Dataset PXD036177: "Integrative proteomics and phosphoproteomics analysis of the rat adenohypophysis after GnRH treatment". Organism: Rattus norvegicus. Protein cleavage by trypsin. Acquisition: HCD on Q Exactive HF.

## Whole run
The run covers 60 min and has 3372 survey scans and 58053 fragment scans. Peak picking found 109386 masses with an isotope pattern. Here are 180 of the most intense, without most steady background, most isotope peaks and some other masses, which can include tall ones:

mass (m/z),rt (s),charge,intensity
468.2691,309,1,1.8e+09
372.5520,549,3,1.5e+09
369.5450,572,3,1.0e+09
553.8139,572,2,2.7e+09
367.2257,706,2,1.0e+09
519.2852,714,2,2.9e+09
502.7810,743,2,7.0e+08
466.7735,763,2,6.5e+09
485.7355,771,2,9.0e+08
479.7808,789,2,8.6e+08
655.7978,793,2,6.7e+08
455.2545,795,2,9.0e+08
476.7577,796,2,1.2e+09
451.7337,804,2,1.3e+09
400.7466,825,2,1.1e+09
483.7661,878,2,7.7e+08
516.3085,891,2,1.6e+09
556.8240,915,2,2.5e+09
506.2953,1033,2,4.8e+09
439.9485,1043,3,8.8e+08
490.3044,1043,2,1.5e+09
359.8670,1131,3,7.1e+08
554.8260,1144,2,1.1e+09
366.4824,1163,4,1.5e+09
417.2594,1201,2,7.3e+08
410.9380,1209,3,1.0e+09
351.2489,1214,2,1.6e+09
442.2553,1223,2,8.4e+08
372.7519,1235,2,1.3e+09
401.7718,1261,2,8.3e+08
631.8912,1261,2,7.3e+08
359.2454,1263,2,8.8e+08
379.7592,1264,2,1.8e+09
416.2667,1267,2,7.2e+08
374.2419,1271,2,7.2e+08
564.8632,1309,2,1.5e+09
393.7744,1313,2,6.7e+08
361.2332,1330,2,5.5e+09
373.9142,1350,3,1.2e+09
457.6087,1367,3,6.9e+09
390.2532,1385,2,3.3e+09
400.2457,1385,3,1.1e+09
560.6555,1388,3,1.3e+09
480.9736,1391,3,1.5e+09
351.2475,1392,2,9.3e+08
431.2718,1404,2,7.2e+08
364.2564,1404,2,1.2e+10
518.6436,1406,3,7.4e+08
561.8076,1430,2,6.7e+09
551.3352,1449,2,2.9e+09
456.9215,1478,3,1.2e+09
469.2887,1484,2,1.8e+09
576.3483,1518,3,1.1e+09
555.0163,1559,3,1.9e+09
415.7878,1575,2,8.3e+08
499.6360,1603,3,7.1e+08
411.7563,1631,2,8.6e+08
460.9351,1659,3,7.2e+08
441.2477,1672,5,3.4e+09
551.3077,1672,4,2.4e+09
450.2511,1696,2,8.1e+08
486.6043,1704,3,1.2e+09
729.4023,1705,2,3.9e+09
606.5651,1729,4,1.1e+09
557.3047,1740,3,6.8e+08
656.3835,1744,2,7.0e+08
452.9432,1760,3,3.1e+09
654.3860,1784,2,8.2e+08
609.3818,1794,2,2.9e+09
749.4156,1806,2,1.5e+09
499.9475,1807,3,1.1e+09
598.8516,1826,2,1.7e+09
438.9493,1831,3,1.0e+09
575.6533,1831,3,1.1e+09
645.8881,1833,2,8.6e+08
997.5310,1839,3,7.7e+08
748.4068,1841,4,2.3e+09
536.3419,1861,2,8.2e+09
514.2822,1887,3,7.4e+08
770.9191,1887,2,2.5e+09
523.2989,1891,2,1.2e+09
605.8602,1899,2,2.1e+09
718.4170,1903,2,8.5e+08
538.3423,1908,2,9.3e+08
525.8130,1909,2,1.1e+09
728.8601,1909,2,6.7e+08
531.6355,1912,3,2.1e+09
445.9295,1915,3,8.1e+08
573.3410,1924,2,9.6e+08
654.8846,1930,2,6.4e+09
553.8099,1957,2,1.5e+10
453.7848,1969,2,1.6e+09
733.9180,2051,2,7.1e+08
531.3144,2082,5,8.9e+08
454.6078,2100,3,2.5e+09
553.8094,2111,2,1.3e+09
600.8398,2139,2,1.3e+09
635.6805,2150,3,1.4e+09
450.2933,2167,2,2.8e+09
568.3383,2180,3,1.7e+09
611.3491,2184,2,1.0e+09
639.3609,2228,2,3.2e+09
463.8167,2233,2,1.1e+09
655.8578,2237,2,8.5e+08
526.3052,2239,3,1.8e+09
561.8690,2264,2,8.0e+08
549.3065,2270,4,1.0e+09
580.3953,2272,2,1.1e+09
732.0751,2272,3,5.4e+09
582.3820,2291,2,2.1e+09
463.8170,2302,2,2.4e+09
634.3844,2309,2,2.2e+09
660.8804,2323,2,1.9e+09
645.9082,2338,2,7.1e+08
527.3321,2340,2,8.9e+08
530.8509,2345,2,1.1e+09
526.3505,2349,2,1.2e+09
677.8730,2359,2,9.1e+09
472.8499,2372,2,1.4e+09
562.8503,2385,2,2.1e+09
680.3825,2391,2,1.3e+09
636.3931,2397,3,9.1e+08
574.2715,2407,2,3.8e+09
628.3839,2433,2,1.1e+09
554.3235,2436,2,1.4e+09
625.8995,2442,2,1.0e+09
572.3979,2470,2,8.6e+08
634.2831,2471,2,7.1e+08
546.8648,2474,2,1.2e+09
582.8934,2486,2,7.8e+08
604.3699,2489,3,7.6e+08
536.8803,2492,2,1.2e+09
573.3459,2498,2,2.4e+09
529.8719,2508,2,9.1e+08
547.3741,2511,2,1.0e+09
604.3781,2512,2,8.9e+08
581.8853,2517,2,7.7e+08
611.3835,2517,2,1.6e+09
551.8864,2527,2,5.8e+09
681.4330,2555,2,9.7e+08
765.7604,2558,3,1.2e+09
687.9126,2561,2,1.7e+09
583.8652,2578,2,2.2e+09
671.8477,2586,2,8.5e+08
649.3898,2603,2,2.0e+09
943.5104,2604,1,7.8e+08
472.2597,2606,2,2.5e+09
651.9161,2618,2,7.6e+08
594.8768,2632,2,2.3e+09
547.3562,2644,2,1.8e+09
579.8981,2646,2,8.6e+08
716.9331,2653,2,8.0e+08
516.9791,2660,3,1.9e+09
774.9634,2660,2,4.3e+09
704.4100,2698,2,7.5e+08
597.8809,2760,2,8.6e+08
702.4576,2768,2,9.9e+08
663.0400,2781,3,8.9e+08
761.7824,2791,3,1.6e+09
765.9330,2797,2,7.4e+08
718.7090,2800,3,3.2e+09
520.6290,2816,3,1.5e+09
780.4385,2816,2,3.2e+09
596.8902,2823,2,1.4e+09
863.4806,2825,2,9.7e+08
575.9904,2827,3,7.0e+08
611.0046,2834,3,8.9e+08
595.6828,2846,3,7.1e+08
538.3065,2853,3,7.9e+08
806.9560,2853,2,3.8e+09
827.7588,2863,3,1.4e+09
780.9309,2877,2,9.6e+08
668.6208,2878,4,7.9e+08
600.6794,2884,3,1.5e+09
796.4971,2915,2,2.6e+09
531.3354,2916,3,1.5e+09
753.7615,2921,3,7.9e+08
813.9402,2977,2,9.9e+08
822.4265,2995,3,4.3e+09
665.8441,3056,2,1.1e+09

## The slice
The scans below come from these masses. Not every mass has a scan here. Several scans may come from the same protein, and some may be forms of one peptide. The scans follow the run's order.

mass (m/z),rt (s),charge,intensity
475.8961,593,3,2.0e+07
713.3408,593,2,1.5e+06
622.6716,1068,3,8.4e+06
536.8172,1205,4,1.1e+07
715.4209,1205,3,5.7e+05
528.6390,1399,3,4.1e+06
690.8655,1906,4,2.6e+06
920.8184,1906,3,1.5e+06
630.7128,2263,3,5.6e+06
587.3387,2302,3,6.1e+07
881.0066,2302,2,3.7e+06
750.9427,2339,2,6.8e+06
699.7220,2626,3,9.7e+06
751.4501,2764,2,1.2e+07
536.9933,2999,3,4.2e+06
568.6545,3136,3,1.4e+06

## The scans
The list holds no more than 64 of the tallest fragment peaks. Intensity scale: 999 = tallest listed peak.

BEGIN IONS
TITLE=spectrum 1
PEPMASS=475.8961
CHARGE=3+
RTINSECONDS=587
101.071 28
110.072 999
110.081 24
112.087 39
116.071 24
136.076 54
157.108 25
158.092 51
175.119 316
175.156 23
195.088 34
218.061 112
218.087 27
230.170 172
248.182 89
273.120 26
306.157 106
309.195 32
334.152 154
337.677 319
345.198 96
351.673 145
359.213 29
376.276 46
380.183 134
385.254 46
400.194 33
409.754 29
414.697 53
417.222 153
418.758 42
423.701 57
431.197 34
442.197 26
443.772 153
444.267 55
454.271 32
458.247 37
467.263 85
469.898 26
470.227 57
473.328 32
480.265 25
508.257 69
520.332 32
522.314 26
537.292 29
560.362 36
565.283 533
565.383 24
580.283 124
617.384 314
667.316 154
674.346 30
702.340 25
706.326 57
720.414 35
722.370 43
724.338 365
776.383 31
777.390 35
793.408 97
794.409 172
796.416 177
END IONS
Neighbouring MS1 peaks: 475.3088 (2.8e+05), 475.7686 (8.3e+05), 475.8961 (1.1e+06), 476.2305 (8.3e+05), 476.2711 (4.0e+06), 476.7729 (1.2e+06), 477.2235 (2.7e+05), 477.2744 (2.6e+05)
Peak assignments: 101.071 Q immonium | 110.072 H immonium | 112.087 R-NH3 immonium | 136.076 Y immonium | 157.108 y1-H2O | 158.092 y1-NH3 | 175.119 y1 | 195.088 GH internal | 230.170 whole tag | 345.198 b1 | 351.673 b4(2+) | 380.183 b5(2+) | 400.194 y4-NH3 | 414.697 b6-H2O(2+) | 417.222 y4 | 423.701 b6(2+) | 431.197 y8(2+) | 469.898 precursor-H2O(3+) | 470.227 precursor-NH3(3+) | 480.265 a2 | 508.257 b2 | 537.292 a3 | 565.283 b3 | 580.283 y5 | 667.316 y6 | 674.346 a4 | 702.340 b4 | 706.326 y7-H2O | 724.338 y7
First choice: [TMT6plex]-DYGHGSYGGQR (0.99)

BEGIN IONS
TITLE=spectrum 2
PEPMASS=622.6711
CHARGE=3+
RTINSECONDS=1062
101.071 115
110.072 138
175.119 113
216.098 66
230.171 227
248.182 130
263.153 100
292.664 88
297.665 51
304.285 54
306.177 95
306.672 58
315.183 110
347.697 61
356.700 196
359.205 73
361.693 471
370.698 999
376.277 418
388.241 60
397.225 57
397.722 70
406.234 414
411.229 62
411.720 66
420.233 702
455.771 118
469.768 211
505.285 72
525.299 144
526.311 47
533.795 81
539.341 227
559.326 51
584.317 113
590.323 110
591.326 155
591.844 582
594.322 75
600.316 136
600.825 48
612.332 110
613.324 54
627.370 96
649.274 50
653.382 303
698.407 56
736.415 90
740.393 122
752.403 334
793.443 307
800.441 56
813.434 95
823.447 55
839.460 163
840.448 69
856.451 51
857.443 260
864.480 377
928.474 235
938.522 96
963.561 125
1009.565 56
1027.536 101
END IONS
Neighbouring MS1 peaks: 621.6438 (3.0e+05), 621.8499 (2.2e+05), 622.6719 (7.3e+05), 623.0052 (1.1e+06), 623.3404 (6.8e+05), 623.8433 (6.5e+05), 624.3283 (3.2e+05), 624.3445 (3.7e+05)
Peak assignments: 101.071 Q immonium | 110.072 H immonium | 216.098 SQ internal | 230.171 whole tag | 263.153 b3(2+) | 297.665 b4-H2O(2+) | 306.672 b4(2+) | 361.693 b5-H2O(2+) | 370.698 b5(2+) | 376.277 y1 | 388.241 b2 | 411.229 b6-H2O(2+) | 411.720 b6-NH3(2+) | 420.233 b6(2+) | 469.768 b7(2+) | 505.285 b8(2+) | 525.299 b3 | 533.795 b9(2+) | 539.341 y2 | 594.322 b4-H2O | 612.332 b4 | 653.382 y3 | 740.393 b5 | 793.443 y5-CH4SO | 839.460 b6 | 857.443 y5 | 864.480 y6-CH4SO | 928.474 y6 | 938.522 b7 | 1009.565 b8 | 1027.536 y7
First choice: [TMT6plex]-SAHSQVVAGM[Oxidation]NYK[TMT6plex] (0.99)

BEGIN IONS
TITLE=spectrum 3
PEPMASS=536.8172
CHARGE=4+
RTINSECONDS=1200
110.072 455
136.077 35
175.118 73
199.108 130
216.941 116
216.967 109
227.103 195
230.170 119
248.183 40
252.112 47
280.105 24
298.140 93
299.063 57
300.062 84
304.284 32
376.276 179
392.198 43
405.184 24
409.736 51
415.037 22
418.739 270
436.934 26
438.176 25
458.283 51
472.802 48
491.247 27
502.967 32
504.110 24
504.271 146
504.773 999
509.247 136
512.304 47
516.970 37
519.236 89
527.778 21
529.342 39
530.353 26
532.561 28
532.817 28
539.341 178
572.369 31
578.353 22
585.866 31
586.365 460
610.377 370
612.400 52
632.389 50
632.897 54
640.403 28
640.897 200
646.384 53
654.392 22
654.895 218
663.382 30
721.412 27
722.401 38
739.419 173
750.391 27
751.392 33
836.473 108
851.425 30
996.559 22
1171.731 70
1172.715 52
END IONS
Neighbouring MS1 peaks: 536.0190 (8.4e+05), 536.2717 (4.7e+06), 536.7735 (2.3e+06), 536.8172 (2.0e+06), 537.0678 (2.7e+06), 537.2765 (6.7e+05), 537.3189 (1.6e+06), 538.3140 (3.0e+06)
Peak assignments: 110.072 H immonium | 136.077 Y immonium | 199.108 PE-CO internal | 227.103 PE internal | 230.170 whole tag | 252.112 NH internal | 298.140 PEA internal | 376.276 y1 | 409.736 y5-H2O(2+) | 418.739 y5(2+) | 436.934 b7(3+) | 472.802 b4(2+) | 512.304 b9(3+) | 529.342 b5(2+) | 532.561 precursor-NH3(4+) | 532.817 precursor-NH3(4+) isotope | 539.341 y2 | 586.365 b6(2+) | 610.377 y3 | 646.384 b7-NH3(2+) | 654.895 b7(2+) | 721.412 y4-H2O | 722.401 y4-NH3 | 739.419 y4 | 836.473 y5 | 1171.731 b6
First choice: [TMT6plex]-K[TMT6plex]QQTLNHPEAYK[TMT6plex] (0.99)

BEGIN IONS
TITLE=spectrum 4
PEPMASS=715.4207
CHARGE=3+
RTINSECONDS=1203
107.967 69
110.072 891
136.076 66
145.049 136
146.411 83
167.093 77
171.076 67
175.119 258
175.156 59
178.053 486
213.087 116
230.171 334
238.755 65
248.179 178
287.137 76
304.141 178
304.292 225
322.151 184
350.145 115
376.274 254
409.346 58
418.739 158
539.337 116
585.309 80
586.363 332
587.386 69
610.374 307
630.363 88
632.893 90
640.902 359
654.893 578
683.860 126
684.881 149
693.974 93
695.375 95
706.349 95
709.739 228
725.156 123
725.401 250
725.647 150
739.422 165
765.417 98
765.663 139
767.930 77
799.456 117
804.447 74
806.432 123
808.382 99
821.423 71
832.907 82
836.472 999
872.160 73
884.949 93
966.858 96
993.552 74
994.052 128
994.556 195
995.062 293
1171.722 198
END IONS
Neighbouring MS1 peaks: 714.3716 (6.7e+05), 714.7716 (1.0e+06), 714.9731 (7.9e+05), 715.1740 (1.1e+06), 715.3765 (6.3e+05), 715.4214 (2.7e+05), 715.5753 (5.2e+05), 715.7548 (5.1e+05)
The same neutral mass as scan 3, at another charge and at about the same time. Shared peaks include scan 3's b6(2+), b7(2+), y1, y2, y3, y4, y5 and y5(2+).
Peak assignments: 110.072 H immonium | 136.076 Y immonium | 230.171 whole tag | 376.274 y1 | 418.739 y5(2+) | 539.337 y2 | 586.363 b6(2+) | 610.374 y3 | 654.893 b7(2+) | 709.739 precursor-NH3(3+) | 739.422 y4 | 767.930 b9(2+) | 836.472 y5 | 1171.722 b6
First choice: [TMT6plex]-K[TMT6plex]QQTLNHPEAYK[TMT6plex] (0.99)

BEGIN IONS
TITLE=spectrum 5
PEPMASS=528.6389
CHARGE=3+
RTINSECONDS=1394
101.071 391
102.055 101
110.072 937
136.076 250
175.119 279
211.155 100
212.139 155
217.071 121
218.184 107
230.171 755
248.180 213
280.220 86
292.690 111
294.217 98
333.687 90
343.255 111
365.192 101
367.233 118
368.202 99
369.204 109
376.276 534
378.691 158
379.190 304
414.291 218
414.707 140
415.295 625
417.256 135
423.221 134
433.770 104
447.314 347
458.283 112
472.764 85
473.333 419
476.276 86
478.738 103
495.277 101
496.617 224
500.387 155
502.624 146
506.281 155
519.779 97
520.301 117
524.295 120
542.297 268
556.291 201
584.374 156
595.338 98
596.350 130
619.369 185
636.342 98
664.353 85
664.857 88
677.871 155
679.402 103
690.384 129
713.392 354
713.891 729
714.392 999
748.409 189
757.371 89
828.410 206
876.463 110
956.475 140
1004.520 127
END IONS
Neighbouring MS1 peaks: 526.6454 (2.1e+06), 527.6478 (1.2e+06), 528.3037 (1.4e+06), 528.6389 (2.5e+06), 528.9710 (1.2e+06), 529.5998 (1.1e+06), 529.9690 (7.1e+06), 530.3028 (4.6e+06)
Peak assignments: 230.171 whole tag | 294.217 b1(2+) | 376.276 y1 | 473.333 y2 | 476.276 b4(2+) | 556.291 b5(2+) | 690.384 y4
First choice: [TMT6plex]-K[TMT6plex]C[Carbamidomethyl]FGC[Carbamidomethyl]PK[TMT6plex] (0.90)

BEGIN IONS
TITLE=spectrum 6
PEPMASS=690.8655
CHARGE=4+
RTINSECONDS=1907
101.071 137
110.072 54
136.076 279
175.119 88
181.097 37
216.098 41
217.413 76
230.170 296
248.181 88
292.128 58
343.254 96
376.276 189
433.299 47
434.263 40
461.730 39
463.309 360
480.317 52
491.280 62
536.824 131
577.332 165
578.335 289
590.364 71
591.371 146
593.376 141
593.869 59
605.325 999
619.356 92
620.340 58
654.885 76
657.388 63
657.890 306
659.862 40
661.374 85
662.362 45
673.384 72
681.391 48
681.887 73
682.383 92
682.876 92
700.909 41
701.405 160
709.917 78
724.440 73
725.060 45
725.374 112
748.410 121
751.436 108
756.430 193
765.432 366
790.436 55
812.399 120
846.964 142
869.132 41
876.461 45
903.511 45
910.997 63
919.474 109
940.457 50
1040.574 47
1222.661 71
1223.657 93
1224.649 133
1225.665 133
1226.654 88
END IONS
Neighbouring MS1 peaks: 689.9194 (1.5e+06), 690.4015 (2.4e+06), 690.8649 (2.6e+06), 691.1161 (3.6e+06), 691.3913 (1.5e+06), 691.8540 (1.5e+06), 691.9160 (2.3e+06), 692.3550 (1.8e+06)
Peak assignments: 101.071 Q immonium | 136.076 Y immonium | 230.170 whole tag | 376.276 y1 | 461.730 y6-H2O(2+) | 463.309 y2 | 536.824 b5(2+) | 578.335 y3 | 657.890 b7(2+) | 661.374 y4-CH4SO | 701.405 b8(2+) | 725.374 y4 | 748.410 y5-CH4SO | 756.430 b9-H2O(2+) | 765.432 b9(2+) | 812.399 y5 | 846.964 b10(2+) | 876.461 y6-CH4SO | 910.997 b11(2+) | 940.457 y6
First choice: [TMT6plex]-K[TMT6plex]INEELESQYQQSM[Oxidation]DSK[TMT6plex] (0.99)

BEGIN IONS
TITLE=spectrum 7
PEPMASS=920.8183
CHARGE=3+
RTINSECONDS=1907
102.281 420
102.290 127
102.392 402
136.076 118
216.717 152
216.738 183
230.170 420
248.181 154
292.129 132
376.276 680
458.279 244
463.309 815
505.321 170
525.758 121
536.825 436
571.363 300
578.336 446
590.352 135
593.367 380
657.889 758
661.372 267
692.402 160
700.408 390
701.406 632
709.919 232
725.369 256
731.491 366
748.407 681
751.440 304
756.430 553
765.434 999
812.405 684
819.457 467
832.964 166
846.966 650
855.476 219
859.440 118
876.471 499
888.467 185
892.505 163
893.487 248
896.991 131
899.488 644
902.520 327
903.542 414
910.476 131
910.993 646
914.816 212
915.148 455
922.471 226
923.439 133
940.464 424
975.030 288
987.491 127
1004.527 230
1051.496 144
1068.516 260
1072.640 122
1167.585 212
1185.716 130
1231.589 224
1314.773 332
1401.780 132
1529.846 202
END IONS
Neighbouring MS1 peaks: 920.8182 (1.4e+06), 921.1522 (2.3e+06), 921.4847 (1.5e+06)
The same neutral mass as scan 6, at another charge and at about the same time. Recurring here: scan 6's b10(2+), b11(2+), y1, y2, y3, y4, y5 and y6.
Peak assignments: 136.076 Y immonium | 230.170 whole tag | 292.129 QY internal | 376.276 y1 | 463.309 y2 | 525.758 y7-H2O(2+) | 536.825 b5(2+) | 578.336 y3 | 593.367 b6(2+) | 657.889 b7(2+) | 661.372 y4-CH4SO | 692.402 b8-H2O(2+) | 701.406 b8(2+) | 725.369 y4 | 748.407 y5-CH4SO | 756.430 b9-H2O(2+) | 765.434 b9(2+) | 812.405 y5 | 846.966 b10(2+) | 899.488 precursor-CH4SO(3+) | 910.993 b11(2+) | 914.816 precursor-H2O(3+) | 915.148 precursor-NH3(3+) | 923.439 y6-NH3 | 940.464 y6 | 975.030 b12(2+) | 1004.527 y7-CH4SO | 1051.496 y7-NH3 | 1068.516 y7 | 1072.640 b5 | 1167.585 y8-CH4SO | 1185.716 b6 | 1231.589 y8 | 1314.773 b7 | 1529.846 b9
First choice: [TMT6plex]-K[TMT6plex]INEELESQYQQSM[Oxidation]DSK[TMT6plex] (0.99)

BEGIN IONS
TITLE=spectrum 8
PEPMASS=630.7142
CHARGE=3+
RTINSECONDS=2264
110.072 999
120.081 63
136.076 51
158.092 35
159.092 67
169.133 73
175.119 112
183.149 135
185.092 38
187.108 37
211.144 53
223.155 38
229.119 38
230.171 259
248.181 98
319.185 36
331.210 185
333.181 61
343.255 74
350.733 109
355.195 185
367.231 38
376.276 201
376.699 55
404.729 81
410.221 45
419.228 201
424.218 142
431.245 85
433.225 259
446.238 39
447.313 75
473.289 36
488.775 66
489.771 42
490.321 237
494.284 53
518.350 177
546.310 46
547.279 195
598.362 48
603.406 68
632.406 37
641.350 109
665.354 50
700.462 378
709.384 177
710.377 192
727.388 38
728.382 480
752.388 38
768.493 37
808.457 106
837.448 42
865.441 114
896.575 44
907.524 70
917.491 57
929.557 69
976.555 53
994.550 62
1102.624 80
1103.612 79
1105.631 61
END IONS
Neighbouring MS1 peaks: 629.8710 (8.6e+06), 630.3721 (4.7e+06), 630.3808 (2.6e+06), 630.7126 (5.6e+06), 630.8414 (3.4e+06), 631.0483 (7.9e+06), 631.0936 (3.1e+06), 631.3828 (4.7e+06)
Peak assignments: 110.072 H immonium | 183.149 PI-CO internal | 185.092 SP internal | 187.108 VS internal | 211.144 PI internal | 229.119 LD internal | 230.171 whole tag | 350.733 y4(2+) | 355.195 b4(2+) | 367.231 b1 | 376.276 y1 | 404.729 b5(2+) | 473.289 y2-NH3 | 488.775 b7-H2O(2+) | 490.321 y2 | 546.310 b8(2+) | 603.406 y3 | 700.462 y4 | 709.384 b4 | 808.457 b5 | 896.575 y6 | 907.524 b6 | 976.555 b7-H2O | 994.550 b7
First choice: [TMT6plex]-HNLDVVSPVPINK[TMT6plex] (0.99)

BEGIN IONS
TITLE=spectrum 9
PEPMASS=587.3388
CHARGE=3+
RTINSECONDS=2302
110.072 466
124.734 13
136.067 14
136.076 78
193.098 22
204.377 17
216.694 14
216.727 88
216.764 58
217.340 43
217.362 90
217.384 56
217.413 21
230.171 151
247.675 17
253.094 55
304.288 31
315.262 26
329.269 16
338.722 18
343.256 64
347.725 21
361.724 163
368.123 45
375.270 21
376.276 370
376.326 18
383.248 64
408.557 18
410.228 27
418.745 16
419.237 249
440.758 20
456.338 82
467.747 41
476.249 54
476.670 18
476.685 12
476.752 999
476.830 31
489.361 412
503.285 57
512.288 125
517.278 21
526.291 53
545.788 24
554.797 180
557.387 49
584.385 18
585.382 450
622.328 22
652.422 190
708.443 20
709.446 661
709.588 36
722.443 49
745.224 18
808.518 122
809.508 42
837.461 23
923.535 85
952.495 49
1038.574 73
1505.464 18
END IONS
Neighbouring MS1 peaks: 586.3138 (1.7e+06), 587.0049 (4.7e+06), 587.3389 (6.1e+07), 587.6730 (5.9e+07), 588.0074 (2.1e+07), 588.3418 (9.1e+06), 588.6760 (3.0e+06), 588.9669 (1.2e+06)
Peak assignments: 110.072 H immonium | 136.076 Y immonium | 230.171 whole tag | 253.094 HD internal | 315.262 a1 | 343.256 b1 | 361.724 b4(2+) | 368.123 HDD internal | 376.276 y1 | 410.228 b5-H2O(2+) | 419.237 b5(2+) | 456.338 b2 | 467.747 b6-H2O(2+) | 476.752 b6(2+) | 489.361 y2 | 517.278 b7-H2O(2+) | 526.291 b7(2+) | 545.788 b8-H2O(2+) | 554.797 b8(2+) | 557.387 a3 | 585.382 b3 | 652.422 y3 | 709.446 y4 | 722.443 b4 | 808.518 y5 | 837.461 b5 | 923.535 y6 | 952.495 b6 | 1038.574 y7
First choice: [TMT6plex]-ILEHDDVGYLK[TMT6plex] (0.99)

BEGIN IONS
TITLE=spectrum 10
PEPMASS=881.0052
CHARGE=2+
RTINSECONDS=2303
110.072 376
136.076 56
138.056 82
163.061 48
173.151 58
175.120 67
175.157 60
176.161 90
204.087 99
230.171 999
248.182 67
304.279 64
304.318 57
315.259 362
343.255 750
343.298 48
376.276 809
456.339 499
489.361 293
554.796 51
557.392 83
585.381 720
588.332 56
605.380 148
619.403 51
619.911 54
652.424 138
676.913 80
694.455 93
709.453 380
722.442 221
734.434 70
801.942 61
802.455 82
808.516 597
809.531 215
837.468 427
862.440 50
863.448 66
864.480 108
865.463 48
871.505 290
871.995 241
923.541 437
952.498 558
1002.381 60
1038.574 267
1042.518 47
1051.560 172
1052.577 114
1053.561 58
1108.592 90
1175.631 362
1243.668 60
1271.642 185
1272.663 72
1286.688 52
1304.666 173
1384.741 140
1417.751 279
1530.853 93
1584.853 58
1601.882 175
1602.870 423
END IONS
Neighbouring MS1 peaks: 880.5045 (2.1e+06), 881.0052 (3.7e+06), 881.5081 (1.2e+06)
Peak assignments: 110.072 H immonium | 136.076 Y immonium | 230.171 whole tag | 315.259 a1 | 343.255 b1 | 376.276 y1 | 456.339 b2 | 489.361 y2 | 554.796 b8(2+) | 557.392 a3 | 585.381 b3 | 652.424 y3 | 709.453 y4 | 722.442 b4 | 808.516 y5 | 837.468 b5 | 871.505 precursor-H2O(2+) | 871.995 precursor-NH3(2+) | 923.541 y6 | 952.498 b6 | 1038.574 y7 | 1051.560 b7 | 1108.592 b8 | 1175.631 y8 | 1271.642 b9 | 1304.666 y9 | 1384.741 b10 | 1417.751 y10
First choice: [TMT6plex]-ILEHDDVGYLK[TMT6plex] with an M+1 precursor (0.99)

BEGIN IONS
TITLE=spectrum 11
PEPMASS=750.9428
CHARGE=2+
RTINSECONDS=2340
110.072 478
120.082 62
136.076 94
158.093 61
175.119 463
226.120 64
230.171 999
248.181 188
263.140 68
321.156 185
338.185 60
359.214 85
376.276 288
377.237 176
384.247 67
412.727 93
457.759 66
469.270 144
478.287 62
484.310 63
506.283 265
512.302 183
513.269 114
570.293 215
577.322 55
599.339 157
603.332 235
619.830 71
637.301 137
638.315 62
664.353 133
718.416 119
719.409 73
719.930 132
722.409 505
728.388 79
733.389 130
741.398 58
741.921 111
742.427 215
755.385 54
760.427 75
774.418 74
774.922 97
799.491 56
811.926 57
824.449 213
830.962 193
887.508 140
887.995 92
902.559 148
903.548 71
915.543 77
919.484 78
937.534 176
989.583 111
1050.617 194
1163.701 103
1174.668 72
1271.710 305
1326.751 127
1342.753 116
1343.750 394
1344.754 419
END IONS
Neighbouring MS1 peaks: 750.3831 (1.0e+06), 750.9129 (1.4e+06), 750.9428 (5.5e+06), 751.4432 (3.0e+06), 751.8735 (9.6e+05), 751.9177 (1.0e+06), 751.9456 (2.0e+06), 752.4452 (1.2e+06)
Peak assignments: 136.076 Y immonium | 158.093 y1-NH3 | 175.119 y1 | 230.171 whole tag | 321.156 y2-NH3 | 338.185 y2 | 384.247 b2 | 484.310 a3 | 512.302 b3 | 599.339 b4 | 742.427 precursor-NH3(2+) | 824.449 b6 | 902.559 y7 | 937.534 b7 | 989.583 y8 | 1050.617 b8 | 1163.701 b9 | 1174.668 y10 | 1326.751 b10
First choice: [TMT6plex]-PGQSPQLLIYR (0.99)

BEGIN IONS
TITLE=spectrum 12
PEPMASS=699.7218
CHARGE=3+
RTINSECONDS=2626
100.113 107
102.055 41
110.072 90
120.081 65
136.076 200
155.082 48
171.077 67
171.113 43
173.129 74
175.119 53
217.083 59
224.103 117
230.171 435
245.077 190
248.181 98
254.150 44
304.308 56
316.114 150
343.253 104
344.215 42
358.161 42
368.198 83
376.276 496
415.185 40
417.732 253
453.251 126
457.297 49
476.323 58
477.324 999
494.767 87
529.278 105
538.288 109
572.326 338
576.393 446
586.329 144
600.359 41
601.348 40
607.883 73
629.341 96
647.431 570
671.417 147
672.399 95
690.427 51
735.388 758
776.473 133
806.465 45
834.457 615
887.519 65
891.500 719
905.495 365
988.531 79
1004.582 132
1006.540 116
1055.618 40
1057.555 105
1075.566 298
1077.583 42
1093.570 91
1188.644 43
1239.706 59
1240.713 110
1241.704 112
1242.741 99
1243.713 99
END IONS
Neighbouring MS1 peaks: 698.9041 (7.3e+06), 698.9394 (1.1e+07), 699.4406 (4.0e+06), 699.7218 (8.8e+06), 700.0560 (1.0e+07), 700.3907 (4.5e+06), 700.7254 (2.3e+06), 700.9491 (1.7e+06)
Peak assignments: 102.055 E immonium | 136.076 Y immonium | 171.113 VA internal | 217.083 N[Deamidated]E-CO internal | 230.171 whole tag | 245.077 N[Deamidated]E internal | 316.114 N[Deamidated]EA internal | 344.215 b1 | 358.161 IN[Deamidated]E internal | 376.276 y1 | 415.185 N[Deamidated]EAV internal | 457.297 b2 | 477.324 y2 | 572.326 b3 | 576.393 y3 | 647.431 y4 | 735.388 b4 | 776.473 y5 | 806.465 a5 | 834.457 b5 | 891.500 y6 | 905.495 b6 | 988.531 b7-H2O | 1004.582 y7 | 1006.540 b7 | 1075.566 b8-H2O | 1093.570 b8 | 1188.644 b9-H2O
First choice: [TMT6plex]-NLDYVATSIN[Deamidated]EAVTK[TMT6plex] (0.99)

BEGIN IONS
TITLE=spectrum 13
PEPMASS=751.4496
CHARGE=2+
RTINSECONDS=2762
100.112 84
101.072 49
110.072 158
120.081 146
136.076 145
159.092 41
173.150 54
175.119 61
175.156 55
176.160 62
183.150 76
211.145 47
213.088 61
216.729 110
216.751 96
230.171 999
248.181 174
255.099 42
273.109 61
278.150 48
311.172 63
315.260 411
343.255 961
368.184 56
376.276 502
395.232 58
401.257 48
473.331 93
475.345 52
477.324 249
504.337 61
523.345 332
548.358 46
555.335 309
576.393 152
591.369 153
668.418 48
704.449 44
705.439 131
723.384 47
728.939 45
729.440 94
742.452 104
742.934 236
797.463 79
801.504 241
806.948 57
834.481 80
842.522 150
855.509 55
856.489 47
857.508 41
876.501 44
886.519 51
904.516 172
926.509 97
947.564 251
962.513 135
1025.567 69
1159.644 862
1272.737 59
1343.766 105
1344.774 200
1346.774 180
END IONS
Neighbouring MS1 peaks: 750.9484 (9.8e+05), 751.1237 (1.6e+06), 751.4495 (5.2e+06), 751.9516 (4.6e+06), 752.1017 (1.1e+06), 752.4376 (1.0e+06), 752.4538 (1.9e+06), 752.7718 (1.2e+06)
Peak assignments: 213.088 PD internal | 230.171 whole tag | 315.260 a1 | 343.255 b1 | 376.276 y1 | 477.324 y2 | 555.335 b3 | 576.393 y3 | 668.418 b4 | 705.439 y4 | 742.934 precursor-NH3(2+) | 797.463 b5 | 834.481 y5 | 926.509 b6 | 947.564 y6 | 1025.567 b7 | 1159.644 y8
First choice: [TMT6plex]-LPDLEEVTK[TMT6plex] (0.99)

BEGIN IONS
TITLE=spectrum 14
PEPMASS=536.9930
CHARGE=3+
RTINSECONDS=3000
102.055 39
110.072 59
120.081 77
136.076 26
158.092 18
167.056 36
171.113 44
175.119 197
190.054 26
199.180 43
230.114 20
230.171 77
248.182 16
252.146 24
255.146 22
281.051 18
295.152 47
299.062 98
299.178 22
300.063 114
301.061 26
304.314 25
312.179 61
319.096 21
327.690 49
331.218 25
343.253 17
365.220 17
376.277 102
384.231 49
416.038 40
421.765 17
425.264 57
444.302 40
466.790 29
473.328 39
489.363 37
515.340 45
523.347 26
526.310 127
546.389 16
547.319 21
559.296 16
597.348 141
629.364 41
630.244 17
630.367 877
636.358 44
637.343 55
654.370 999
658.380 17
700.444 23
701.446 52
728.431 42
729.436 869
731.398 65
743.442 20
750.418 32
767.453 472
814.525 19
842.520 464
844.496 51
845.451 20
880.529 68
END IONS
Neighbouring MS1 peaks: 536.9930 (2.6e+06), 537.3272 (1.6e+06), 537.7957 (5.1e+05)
Peak assignments: 110.072 H immonium | 158.092 y1-NH3 | 171.113 LG internal | 175.119 y1 | 230.114 GAT internal | 230.171 whole tag | 255.146 y4-NH3(2+) | 295.152 y2-NH3 | 299.178 y5(2+) | 312.179 y2 | 327.690 y6(2+) | 331.218 b1 | 384.231 y7(2+) | 425.264 y3 | 444.302 b2 | 515.340 b3 | 526.310 y4 | 597.348 y5 | 630.367 b4 | 636.358 y6-H2O | 637.343 y6-NH3 | 654.370 y6 | 701.446 a5 | 729.436 b5 | 767.453 y7 | 814.525 a6 | 842.520 b6
First choice: [TMT6plex]-TLADVLLGATLHR (0.99)

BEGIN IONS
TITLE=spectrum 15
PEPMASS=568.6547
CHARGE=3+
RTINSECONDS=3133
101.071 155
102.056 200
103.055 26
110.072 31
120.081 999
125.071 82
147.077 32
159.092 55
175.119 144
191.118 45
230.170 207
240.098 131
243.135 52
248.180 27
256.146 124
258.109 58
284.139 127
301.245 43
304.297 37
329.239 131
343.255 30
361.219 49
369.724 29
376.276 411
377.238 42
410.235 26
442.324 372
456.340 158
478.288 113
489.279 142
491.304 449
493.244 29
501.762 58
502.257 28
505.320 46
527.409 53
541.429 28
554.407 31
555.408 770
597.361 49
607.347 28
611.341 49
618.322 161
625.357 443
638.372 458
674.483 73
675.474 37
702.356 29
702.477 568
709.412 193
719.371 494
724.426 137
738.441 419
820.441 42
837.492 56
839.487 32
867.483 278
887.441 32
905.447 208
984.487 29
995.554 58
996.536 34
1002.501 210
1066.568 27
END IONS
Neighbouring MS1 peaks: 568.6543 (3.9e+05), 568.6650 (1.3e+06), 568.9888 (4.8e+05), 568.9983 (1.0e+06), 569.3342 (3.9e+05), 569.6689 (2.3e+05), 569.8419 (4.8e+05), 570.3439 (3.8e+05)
Peak assignments: 101.071 Q immonium | 102.056 E immonium | 120.081 F immonium | 230.170 whole tag | 240.098 EQ-H2O internal | 243.135 LE internal | 258.109 EQ internal | 376.276 y1 | 377.238 b1 | 410.235 y5-H2O(2+) | 478.288 b2 | 491.304 y2 | 597.361 a3 | 607.347 b3-H2O | 625.357 b3 | 638.372 y3 | 709.412 y4 | 738.441 b4 | 820.441 y5-NH3 | 839.487 a5 | 867.483 b5 | 1066.568 b7
First choice: [TMT6plex]-FTFLEQAFDK[TMT6plex] (0.99)

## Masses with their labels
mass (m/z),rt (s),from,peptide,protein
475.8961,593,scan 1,[TMT6plex]-DYGHGSYGGQR,Zfp326
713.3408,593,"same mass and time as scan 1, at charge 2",[TMT6plex]-DYGHGSYGGQR,Zfp326
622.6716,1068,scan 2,[TMT6plex]-SAHSQVVAGM[Oxidation]NYK[TMT6plex],T-kininogen 2 (P08932) (or a close relative)
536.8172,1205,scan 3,[TMT6plex]-K[TMT6plex]QQTLNHPEAYK[TMT6plex],Zfp326
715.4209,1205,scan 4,[TMT6plex]-K[TMT6plex]QQTLNHPEAYK[TMT6plex],Zfp326
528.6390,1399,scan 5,[TMT6plex]-K[TMT6plex]C[Carbamidomethyl]FGC[Carbamidomethyl]PK[TMT6plex],T-kininogen 2 (P08932)
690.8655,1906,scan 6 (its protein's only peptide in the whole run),[TMT6plex]-K[TMT6plex]INEELESQYQQSM[Oxidation]DSK[TMT6plex],C1h11orf58 (rests on one peptide)
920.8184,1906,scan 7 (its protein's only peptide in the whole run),[TMT6plex]-K[TMT6plex]INEELESQYQQSM[Oxidation]DSK[TMT6plex],C1h11orf58 (rests on one peptide)
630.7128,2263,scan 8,[TMT6plex]-HNLDVVSPVPINK[TMT6plex],Arhgap5
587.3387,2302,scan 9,[TMT6plex]-ILEHDDVGYLK[TMT6plex],Gdap1l1
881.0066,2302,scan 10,[TMT6plex]-ILEHDDVGYLK[TMT6plex] with an M+1 precursor,Gdap1l1
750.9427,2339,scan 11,[TMT6plex]-PGQSPQLLIYR,Ig-like domain-containing protein (A0A8I6ABH0)
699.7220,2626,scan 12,[TMT6plex]-NLDYVATSIN[Deamidated]EAVTK[TMT6plex],Got1
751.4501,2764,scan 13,[TMT6plex]-LPDLEEVTK[TMT6plex],Dnase2
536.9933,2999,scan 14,[TMT6plex]-TLADVLLGATLHR,Gdap1l1
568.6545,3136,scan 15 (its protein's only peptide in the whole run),[TMT6plex]-FTFLEQAFDK[TMT6plex],Kctd12b (rests on one peptide)

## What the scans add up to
- Scans 1, 3 and 4: 2 peptides of DBIRD complex subunit ZNF326 (Zfp326, A0ABK0LL74). These scans cover residues 225-235 and 560-571 of its 786 residues.
- Scans 2 and 5: 2 peptides of T-kininogen 2 (P08932). These scans cover residues 183-195 and 262-268 of its 430 residues. 1 of the peptides could also come from a close relative.
- Scans 9, 10 and 14: 2 peptides of Ganglioside-induced differentiation-associated protein 1-like 1 (Gdap1l1, B4F774). These scans cover residues 228-238 and 277-289 of its 377 residues.